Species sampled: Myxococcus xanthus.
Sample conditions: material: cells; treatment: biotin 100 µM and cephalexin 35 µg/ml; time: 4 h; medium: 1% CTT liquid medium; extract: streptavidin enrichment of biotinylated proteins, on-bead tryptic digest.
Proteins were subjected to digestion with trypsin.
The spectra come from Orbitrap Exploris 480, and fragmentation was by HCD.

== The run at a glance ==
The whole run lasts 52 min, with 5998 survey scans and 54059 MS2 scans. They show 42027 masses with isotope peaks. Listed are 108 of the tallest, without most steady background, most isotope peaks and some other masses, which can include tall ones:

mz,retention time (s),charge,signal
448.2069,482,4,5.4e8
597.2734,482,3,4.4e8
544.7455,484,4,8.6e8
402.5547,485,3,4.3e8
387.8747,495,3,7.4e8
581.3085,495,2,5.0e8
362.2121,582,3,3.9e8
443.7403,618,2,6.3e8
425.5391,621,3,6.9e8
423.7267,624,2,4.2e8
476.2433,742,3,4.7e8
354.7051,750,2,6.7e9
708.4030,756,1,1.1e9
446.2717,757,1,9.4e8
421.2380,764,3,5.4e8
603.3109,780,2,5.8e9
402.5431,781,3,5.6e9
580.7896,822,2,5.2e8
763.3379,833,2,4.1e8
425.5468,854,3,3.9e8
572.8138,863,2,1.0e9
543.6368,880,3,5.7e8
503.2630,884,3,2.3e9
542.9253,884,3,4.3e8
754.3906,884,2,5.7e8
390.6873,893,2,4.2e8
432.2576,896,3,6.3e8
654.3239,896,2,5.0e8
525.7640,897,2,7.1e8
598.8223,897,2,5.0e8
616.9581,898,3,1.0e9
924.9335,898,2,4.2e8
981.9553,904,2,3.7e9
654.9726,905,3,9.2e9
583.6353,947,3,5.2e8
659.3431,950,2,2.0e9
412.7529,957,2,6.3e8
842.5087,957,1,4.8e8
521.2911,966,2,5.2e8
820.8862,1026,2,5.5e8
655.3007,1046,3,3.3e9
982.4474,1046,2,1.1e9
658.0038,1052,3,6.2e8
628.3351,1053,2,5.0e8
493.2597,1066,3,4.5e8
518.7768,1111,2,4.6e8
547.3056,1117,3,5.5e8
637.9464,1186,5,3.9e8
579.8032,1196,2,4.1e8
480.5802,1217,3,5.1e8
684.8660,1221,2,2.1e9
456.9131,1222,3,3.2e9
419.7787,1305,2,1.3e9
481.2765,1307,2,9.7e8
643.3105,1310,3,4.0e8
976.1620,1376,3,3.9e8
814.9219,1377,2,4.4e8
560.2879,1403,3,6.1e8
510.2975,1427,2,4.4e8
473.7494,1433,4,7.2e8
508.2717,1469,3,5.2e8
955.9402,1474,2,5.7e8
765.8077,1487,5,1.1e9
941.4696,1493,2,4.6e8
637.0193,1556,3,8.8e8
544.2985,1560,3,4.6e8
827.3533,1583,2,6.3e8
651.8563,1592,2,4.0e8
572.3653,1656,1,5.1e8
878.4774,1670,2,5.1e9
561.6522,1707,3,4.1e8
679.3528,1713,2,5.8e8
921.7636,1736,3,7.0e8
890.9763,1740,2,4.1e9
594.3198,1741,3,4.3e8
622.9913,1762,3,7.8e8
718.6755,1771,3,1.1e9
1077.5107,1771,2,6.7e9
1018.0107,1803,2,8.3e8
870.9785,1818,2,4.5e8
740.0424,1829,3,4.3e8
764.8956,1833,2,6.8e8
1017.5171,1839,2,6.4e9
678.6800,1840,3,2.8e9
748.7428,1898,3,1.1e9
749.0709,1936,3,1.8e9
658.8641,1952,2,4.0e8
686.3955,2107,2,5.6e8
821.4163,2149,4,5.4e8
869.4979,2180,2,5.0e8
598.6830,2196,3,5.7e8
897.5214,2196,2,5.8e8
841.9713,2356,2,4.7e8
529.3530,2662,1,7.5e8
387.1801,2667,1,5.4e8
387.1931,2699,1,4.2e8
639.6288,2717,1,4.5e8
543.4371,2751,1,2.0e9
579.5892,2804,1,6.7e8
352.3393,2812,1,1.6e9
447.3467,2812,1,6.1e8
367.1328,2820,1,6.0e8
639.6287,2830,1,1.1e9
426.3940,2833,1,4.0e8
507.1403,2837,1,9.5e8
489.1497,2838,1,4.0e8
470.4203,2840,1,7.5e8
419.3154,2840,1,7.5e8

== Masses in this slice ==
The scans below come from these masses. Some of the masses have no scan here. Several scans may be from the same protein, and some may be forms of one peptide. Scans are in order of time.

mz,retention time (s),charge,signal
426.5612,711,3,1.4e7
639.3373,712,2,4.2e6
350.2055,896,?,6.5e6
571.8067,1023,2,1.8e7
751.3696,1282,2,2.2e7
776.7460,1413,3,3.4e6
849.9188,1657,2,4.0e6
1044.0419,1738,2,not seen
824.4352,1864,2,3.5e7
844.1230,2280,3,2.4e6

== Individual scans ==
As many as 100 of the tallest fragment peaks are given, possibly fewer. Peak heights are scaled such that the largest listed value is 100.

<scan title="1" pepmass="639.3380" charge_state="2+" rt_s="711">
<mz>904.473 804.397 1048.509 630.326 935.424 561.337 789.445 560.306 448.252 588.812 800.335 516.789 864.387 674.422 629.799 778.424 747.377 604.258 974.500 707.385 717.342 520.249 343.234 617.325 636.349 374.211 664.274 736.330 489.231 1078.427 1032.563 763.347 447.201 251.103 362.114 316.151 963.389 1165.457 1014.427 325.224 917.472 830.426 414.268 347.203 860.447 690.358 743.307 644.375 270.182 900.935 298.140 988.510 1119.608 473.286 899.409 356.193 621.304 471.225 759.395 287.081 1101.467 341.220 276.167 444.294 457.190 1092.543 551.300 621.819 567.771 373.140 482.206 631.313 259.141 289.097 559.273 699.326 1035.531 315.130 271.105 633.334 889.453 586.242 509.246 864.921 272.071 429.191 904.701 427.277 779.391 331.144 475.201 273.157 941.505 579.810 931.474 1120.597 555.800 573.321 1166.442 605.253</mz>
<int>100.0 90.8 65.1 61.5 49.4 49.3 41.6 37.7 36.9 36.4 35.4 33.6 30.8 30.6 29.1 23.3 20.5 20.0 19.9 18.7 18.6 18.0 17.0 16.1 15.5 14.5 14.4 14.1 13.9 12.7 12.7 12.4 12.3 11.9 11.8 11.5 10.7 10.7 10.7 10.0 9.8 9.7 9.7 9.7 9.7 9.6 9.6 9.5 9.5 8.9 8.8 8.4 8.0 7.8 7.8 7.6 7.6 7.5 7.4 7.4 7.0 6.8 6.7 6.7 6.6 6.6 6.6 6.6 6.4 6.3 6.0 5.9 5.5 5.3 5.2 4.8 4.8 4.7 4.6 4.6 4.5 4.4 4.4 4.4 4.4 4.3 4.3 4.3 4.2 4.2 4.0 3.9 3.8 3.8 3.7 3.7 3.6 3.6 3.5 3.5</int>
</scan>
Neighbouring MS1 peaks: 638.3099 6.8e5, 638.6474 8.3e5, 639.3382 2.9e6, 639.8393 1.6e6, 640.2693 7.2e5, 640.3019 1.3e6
Best hit: TGSKDDIITATR
Assignment confidence: 99%
From: Uncharacterized protein (MXAN_6152, Q1CZ90)
Peak identities: y2-NH3 259.141; internal GSK 273.157; y2 276.167; y3 347.203; b4-H2O 356.193; y4 448.252; b5-H2O 471.225; b5 489.231; y9++ 516.789; y10-H2O++ 551.300; y10++ 560.306; y5 561.337; y11-H2O++ 579.810; b6-H2O 586.242; y11++ 588.812; b6 604.258; y6 674.422; b7-H2O 699.326; b7 717.342; y7 789.445; b8 830.426; y8 904.473; b9 931.474; y9 1032.563; y10 1119.608

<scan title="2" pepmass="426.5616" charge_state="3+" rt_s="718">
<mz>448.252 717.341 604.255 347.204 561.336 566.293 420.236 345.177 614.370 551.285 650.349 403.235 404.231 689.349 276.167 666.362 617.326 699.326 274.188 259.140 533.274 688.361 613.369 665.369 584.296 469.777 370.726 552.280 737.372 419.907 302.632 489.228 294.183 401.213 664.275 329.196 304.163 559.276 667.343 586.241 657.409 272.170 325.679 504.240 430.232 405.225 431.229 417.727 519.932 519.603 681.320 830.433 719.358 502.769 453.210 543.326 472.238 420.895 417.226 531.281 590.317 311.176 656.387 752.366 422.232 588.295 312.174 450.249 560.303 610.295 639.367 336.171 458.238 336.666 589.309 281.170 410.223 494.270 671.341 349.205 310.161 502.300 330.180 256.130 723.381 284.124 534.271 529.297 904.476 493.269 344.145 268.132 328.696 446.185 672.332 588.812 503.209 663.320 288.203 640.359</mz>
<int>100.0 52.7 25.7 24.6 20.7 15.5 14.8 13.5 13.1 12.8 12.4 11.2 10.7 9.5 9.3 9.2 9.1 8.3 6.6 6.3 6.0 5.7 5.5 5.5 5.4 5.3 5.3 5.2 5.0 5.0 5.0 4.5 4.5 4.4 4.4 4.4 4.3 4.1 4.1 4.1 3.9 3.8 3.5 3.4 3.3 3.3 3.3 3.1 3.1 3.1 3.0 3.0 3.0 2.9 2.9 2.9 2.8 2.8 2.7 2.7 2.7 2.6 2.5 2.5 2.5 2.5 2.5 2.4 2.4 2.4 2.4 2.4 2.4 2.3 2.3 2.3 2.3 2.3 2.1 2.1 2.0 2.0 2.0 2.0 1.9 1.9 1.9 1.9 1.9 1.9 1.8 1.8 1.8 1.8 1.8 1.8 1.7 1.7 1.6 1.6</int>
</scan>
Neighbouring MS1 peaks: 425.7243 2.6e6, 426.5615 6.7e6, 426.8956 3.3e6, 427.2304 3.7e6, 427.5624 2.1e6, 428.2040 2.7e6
The same neutral mass as scan 1, at another charge and at about the same time. Shared peaks include that scan's b8, y2, y3, y4, y5, y8, y10++ and y11++.
Best hit: TGSKDDIITATR
Assignment confidence: 99%
From: Uncharacterized protein (MXAN_6152, Q1CZ90)
Peak identities: y2-NH3 259.140; y5-H2O++ 272.170; y2 276.167; y5++ 281.170; b6++ 302.632; y3-H2O 329.196; y3-NH3 330.180; internal DDI 344.145; y3 347.204; y4-NH3 431.229; internal SKDD 446.185; y4 448.252; internal KDDI 472.238; b5 489.228; y5-H2O 543.326; b11++ 552.280; y10++ 560.303; y5 561.336; b6-H2O 586.241; y11++ 588.812; y11++ isotope 589.309; b6 604.255; a7 689.349; b7-H2O 699.326; b7 717.341; b8 830.433; y8 904.476

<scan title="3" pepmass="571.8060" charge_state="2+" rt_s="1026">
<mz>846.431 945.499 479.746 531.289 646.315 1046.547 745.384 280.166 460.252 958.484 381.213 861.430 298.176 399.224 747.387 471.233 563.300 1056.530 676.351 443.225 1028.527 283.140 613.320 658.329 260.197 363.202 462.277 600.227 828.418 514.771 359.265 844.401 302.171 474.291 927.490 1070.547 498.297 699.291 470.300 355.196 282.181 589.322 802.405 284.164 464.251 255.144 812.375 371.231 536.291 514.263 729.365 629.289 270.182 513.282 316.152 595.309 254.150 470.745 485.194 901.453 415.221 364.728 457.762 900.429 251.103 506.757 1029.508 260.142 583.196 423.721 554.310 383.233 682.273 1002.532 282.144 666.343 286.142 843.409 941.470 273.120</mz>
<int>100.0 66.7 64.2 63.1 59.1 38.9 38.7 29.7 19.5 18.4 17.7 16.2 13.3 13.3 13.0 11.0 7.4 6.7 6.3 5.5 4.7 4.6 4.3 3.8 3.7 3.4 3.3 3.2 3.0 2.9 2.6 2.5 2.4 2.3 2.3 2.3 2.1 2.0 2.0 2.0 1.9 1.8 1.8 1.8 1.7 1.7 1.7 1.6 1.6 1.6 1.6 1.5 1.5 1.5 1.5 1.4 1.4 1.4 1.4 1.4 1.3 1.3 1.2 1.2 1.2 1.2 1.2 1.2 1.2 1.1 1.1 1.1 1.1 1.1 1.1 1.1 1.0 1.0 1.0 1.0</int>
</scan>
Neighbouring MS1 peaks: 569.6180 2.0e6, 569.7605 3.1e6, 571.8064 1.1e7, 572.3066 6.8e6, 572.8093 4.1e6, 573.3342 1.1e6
Best hit: ALPNASDDVLK
Assignment confidence: 99%
From: Uncharacterized protein (MXAN_6152, Q1CZ90)
Peak identities: y2 260.197; internal NAS 273.120; b3 282.181; internal PNA 283.140; y3 359.265; y9-H2O++ 470.745; y9-NH3++ 471.233; y4 474.291; y9++ 479.746; y10++ 536.291; y5 589.322; internal PNASDD 600.227; y6 676.351; y7 747.387; y8-NH3 844.401; y8 861.430; y9 958.484
Likely interfering peptide: LGAGNAPEWAR [z=2] - y5 658.329; y6 729.365; y7 843.409; y8 900.429

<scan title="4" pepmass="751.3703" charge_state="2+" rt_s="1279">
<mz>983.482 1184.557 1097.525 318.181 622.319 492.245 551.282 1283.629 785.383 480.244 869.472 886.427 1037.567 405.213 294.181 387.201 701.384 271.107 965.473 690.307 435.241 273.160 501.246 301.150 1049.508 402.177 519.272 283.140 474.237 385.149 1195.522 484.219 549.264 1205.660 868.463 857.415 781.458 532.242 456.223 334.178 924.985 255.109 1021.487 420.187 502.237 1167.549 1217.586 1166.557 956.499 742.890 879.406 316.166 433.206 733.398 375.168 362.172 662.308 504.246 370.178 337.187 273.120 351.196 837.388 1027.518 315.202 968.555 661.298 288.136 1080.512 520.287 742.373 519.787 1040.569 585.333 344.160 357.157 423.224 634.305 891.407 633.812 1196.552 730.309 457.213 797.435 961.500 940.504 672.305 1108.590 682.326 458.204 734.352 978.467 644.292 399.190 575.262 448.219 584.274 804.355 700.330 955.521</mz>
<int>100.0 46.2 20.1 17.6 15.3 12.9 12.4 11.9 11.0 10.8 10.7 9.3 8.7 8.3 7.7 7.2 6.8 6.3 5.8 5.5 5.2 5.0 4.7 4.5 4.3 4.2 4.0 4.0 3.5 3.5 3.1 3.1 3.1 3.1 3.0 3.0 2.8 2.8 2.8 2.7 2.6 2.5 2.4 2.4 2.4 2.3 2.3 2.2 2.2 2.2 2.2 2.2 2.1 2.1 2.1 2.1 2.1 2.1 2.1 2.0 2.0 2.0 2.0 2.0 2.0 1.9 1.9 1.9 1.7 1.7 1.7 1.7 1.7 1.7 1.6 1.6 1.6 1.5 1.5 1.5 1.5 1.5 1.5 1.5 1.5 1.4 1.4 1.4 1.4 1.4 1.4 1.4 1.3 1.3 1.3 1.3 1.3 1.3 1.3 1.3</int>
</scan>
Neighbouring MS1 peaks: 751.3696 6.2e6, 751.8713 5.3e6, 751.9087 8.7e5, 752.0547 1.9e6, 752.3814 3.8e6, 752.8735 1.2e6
Best hit: AFVSNPTYAAGEFK
Assignment confidence: 99%
From: Uncharacterized protein (MXAN_6152, Q1CZ90)
Peak identities: internal VSN-H2O 283.140; y2 294.181; internal VSN 301.150; internal FVS-H2O 316.166; b3 318.181; internal FVS 334.178; internal PTY-H2O 344.160; internal PTY 362.172; b4-H2O 387.201; b4 405.213; y3 423.224; internal PTYA 433.206; internal FVSN 448.219; y4 480.244; y9++ 492.245; b5-H2O 501.246; internal PTYAA 504.246; y10++ 549.264; y5 551.282; y11-NH3++ 584.274; y6 622.319; b7-NH3 700.330; y7 785.383; y8 886.427; y9-H2O 965.473; y9 983.482; y10 1097.525; y11-H2O 1166.557; y11 1184.557; y12 1283.629

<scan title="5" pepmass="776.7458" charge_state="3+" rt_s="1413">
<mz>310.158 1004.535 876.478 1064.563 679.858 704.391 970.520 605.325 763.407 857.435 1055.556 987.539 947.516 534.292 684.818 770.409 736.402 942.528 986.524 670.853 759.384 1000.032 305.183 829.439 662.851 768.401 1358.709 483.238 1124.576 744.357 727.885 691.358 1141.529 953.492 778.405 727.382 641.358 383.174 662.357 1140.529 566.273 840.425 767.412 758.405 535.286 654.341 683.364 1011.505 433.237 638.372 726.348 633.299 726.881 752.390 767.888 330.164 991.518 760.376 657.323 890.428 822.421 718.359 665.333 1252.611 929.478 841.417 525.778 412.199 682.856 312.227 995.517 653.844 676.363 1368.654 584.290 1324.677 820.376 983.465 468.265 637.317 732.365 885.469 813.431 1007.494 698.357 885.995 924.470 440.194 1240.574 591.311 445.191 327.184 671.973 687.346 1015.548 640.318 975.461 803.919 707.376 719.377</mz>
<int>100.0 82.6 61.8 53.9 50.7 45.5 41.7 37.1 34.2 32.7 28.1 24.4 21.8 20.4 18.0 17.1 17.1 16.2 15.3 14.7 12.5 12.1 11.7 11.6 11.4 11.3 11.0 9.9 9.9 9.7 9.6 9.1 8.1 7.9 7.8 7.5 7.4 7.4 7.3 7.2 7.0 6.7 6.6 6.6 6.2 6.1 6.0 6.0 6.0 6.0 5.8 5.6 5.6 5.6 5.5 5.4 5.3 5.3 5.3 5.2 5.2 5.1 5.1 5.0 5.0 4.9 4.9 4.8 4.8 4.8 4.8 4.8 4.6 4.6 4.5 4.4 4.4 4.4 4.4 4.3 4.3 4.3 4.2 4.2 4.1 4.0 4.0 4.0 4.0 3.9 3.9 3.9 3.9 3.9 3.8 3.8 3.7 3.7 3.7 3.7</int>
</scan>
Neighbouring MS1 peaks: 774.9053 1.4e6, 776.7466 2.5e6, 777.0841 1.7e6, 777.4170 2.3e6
Best hit: TVEDNKGLIK(bio)GATAVATQSAK
Assignment confidence: 90%
From: Uncharacterized protein (MXAN_6152, Q1CZ90)
Peak identities: y3 305.183; b3 330.164; internal K(bio)G 412.199; y4 433.237; b4 445.191; internal IK(bio) 468.265; internal K(bio)GA 483.238; y5 534.292; internal K(bio)GAT 584.290; y6 605.325; internal GLIK(bio) 638.372; b10-H2O++ 653.844; b10-NH3++ 654.341; b10++ 662.851; y12-H2O++ 670.853; y12++ 679.858; b11-NH3++ 682.856; b11++ 691.358; y7 704.391; b12-NH3++ 718.359; b7-H2O 726.348; b12++ 726.881; y13-H2O++ 727.382; y13-NH3++ 727.885; y13++ 736.402; b7 744.357; y8-NH3 758.405; b13-H2O++ 768.401; b14-H2O++ 803.919; a8 829.439; b8 857.435; y9 876.478; y17++ 942.528; y10 947.516; b9-NH3 953.492; b9 970.520; y11-H2O 986.524; y18-NH3++ 991.518; y18++ 1000.032; y11 1004.535; y19-H2O++ 1055.556; y19++ 1064.563; b10 1324.677; y12 1358.709

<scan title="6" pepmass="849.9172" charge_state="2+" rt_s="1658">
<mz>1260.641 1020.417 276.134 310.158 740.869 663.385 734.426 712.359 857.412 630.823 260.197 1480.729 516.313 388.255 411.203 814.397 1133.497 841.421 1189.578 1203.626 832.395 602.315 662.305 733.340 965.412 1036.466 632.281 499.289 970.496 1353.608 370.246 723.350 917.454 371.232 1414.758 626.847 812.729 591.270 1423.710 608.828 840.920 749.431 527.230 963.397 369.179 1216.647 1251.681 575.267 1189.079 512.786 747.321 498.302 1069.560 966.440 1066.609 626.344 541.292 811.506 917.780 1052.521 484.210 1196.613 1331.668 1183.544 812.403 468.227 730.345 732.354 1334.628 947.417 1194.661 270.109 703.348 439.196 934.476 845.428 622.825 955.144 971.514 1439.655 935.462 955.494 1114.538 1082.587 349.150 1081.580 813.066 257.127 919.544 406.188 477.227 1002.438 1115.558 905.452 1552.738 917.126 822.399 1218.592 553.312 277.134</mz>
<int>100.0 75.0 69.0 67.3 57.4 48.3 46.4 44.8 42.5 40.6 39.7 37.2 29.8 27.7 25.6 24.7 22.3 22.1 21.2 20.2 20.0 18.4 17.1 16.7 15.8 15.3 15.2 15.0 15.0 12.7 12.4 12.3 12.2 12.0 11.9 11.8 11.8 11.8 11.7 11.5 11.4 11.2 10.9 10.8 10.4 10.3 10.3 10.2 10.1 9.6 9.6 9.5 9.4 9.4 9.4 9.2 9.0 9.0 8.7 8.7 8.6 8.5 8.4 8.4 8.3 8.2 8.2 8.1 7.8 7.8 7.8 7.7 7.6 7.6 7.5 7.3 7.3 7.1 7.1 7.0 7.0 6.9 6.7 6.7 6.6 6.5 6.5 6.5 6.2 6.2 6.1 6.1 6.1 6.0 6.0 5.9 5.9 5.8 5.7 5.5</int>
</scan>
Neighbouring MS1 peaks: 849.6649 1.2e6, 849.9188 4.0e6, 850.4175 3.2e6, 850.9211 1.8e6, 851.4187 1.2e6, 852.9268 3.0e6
Best hit: AFGYGK(bio)DAFQQIK
Assignment confidence: 40%
From: Uncharacterized protein (MXAN_6152, Q1CZ90), if the peptide is right
Peak identities: internal QQ 257.127; y2 260.197; b3 276.134; y3-H2O 370.246; y3-NH3 371.232; y3 388.255; a4 411.203; b4 439.196; y4-H2O 498.302; y4-NH3 499.289; y4 516.313; internal GK(bio)D 527.230; internal YGK(bio) 575.267; y8++ 602.315; y9++ 630.823; y5 663.385; y10-H2O++ 703.348; y10++ 712.359; y11-NH3++ 732.354; y6 734.426; y11++ 740.869; y12++ 814.397; b6-H2O 832.395; precursor-H2O++ 840.920; precursor-NH3++ 841.421; b7-H2O 947.417; b7 965.412; b8 1036.466; b9 1183.544; y8 1203.626; y9 1260.641; y10 1423.710; b11 1439.655; y11 1480.729; b12 1552.738

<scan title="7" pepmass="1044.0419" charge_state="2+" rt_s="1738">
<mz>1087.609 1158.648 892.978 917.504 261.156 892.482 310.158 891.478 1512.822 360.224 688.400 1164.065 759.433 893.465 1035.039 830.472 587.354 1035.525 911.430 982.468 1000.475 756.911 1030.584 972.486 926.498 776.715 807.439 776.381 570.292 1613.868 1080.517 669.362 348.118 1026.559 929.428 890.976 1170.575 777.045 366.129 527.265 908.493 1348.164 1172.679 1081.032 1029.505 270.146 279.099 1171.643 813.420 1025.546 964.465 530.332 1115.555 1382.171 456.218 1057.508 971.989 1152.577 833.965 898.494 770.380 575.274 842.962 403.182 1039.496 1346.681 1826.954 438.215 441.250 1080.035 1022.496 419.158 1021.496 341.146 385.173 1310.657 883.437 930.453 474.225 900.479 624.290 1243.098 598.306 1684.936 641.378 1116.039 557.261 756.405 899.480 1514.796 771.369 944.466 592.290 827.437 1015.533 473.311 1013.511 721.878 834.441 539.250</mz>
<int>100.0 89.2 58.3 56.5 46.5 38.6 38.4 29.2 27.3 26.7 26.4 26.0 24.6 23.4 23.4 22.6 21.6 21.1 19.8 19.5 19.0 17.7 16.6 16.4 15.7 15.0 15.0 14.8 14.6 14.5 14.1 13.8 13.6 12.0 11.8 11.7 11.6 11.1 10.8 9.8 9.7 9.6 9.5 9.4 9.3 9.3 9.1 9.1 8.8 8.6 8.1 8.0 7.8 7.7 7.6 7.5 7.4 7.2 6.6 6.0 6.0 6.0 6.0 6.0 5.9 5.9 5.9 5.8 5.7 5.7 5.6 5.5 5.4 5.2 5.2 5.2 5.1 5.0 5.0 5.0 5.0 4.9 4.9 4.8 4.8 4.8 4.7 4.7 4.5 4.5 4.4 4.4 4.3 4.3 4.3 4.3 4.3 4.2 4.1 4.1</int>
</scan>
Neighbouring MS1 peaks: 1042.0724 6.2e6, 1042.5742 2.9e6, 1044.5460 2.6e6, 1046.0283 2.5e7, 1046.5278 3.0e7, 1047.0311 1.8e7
Best hit: SSLDATK(bio)AGLSAATGGIVGGK
Assignment confidence: 90%
From: Uncharacterized protein (MXAN_6152, Q1CZ90)
Peak identities: y3 261.156; b3-H2O 270.146; y4 360.224; b4-H2O 385.173; b4 403.182; y5 473.311; b5 474.225; internal ATK(bio) 527.265; y6 530.332; b6-H2O 557.261; b6 575.274; y7 587.354; internal ATK(bio)A 598.306; y8 688.400; y15++ 756.911; y9 759.433; b15-H2O++ 770.380; y16++ 807.439; y10 830.472; y17-H2O++ 833.965; y17-NH3++ 834.441; y17++ 842.962; y18-H2O++ 891.478; y11-H2O 899.480; y18++ 900.479; b7-H2O 911.430; y11 917.504; b7 929.428; a8 972.486; b8-H2O 982.468; b8 1000.475; a9 1029.505; y12 1030.584; precursor-H2O++ 1035.039; precursor-NH3++ 1035.525; b9-H2O 1039.496; b9 1057.508; y13 1087.609; b10-H2O 1152.577; y14 1158.648; b10 1170.575; b12-H2O 1310.657; y15 1512.822; y16 1613.868; y17 1684.936; b18 1826.954

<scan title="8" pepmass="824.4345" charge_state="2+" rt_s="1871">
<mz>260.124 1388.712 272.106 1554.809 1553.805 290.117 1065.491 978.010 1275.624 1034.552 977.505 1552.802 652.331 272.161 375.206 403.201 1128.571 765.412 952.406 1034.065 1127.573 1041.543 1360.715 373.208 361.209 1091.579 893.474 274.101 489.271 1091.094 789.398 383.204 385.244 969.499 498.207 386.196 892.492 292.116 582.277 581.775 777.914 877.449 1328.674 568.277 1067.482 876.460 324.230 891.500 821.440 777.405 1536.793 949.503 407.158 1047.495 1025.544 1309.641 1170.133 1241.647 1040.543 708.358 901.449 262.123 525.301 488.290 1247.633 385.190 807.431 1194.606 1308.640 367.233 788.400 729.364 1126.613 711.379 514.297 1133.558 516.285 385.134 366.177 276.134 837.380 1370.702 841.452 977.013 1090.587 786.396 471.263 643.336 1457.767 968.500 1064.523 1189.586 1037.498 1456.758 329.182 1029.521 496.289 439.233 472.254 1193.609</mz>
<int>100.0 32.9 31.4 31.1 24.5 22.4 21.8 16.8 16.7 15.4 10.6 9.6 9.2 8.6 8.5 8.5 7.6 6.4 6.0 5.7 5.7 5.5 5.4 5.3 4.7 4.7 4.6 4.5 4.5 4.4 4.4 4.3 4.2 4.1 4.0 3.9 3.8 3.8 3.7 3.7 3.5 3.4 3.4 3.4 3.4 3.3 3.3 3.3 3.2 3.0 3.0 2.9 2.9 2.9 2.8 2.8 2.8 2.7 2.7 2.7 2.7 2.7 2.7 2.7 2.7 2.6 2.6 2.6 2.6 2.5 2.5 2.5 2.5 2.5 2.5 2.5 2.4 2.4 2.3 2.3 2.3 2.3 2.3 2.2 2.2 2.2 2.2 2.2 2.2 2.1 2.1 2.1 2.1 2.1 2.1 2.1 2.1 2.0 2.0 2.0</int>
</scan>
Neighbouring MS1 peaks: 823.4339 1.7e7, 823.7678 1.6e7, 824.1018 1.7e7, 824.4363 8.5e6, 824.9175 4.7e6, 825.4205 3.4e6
Best hit: VMGGVLGGTVFKEK(bio)
Assignment confidence: 35%
Alternatives: VMGGVLGGTVFK(bio)EK - 5%
The fragments leave the site open.
From: a variant or close relative of Uncharacterized protein (MXAN_6152, Q1CZ90), if the peptide is right
Peak identities for the first candidate: y10-H2O++ 643.336; y4 777.405; y5 876.460; y6 977.505; y7 1034.552; y11 1360.715

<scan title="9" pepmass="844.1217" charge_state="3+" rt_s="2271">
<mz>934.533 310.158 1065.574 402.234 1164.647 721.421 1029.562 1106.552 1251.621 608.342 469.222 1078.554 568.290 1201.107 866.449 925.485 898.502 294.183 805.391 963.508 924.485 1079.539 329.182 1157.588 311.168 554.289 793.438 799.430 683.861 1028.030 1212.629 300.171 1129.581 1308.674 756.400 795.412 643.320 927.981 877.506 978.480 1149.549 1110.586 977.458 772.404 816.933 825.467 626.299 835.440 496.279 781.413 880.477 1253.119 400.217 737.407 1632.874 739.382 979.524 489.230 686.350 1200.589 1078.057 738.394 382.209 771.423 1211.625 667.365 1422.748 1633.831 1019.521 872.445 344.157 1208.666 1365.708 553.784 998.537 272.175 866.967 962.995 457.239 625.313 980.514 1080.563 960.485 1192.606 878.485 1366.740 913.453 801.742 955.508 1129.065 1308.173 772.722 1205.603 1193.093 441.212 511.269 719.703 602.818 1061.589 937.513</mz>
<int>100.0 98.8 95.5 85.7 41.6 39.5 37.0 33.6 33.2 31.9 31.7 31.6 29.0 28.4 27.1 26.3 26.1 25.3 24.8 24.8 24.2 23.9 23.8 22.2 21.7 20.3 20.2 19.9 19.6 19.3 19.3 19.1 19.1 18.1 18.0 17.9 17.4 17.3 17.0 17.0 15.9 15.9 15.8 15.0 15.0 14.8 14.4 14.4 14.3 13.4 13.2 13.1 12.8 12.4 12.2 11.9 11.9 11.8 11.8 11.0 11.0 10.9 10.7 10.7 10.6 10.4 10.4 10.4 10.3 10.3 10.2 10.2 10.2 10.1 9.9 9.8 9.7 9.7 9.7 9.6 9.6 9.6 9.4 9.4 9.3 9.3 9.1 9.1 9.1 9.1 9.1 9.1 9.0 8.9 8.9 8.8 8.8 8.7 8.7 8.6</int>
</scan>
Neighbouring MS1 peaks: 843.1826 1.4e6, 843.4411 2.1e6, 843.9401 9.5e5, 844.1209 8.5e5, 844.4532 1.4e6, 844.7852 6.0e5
Best hit: AGLSAATGGIVGGK(bio)VMGGVLGGTVFK
Assignment confidence: 90%
From: Uncharacterized protein (MXAN_6152, Q1CZ90)
Peak identities: y2 294.183; b4-H2O 311.168; b4 329.182; b5-H2O 382.209; b5 400.217; y8-NH3++ 402.234; internal GGK(bio) 469.222; internal GK(bio)V 511.269; b7-H2O 554.289; internal VGGK(bio) 568.290; y6 608.342; b14++ 683.861; b9 686.350; y7 721.421; b10-H2O 781.413; b10 799.430; y15++ 816.933; y9 877.506; b11-H2O 880.477; b11 898.502; y10 934.533; b12-H2O 937.513; b12 955.508; y11 1065.574; b24-NH3++ 1110.586; y12 1164.647; b25++ 1192.606; b14 1366.740; y15 1632.874

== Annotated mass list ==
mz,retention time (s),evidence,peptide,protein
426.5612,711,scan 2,TGSKDDIITATR,Uncharacterized protein (Q1CZ90)
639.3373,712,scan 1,TGSKDDIITATR,Uncharacterized protein (Q1CZ90)
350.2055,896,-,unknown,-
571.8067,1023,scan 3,ALPNASDDVLK,Uncharacterized protein (Q1CZ90)
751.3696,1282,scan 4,AFVSNPTYAAGEFK,Uncharacterized protein (Q1CZ90)
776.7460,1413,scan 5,TVEDNKGLIK(bio)GATAVATQSAK,Uncharacterized protein (Q1CZ90)
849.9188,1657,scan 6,AFGYGK(bio)DAFQQIK (only a guess),"Uncharacterized protein (Q1CZ90), if the peptide is right"
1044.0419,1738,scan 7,SSLDATK(bio)AGLSAATGGIVGGK,Uncharacterized protein (Q1CZ90)
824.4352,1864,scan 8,VMGGVLGGTVFKEK(bio) (only a guess),"a variant or close relative of Uncharacterized protein (Q1CZ90), if the peptide is right"
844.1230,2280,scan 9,AGLSAATGGIVGGK(bio)VMGGVLGGTVFK,Uncharacterized protein (Q1CZ90)

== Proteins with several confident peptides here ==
- Scans 1, 2, 3, 4, 5, 7 and 9: 6 peptides of Uncharacterized protein (MXAN_6152, Q1CZ90). These scans cover residues 101-121, 150-163, 201-245 and 261-271 of its 423 residues. Scans 6 and 8 may belong here too.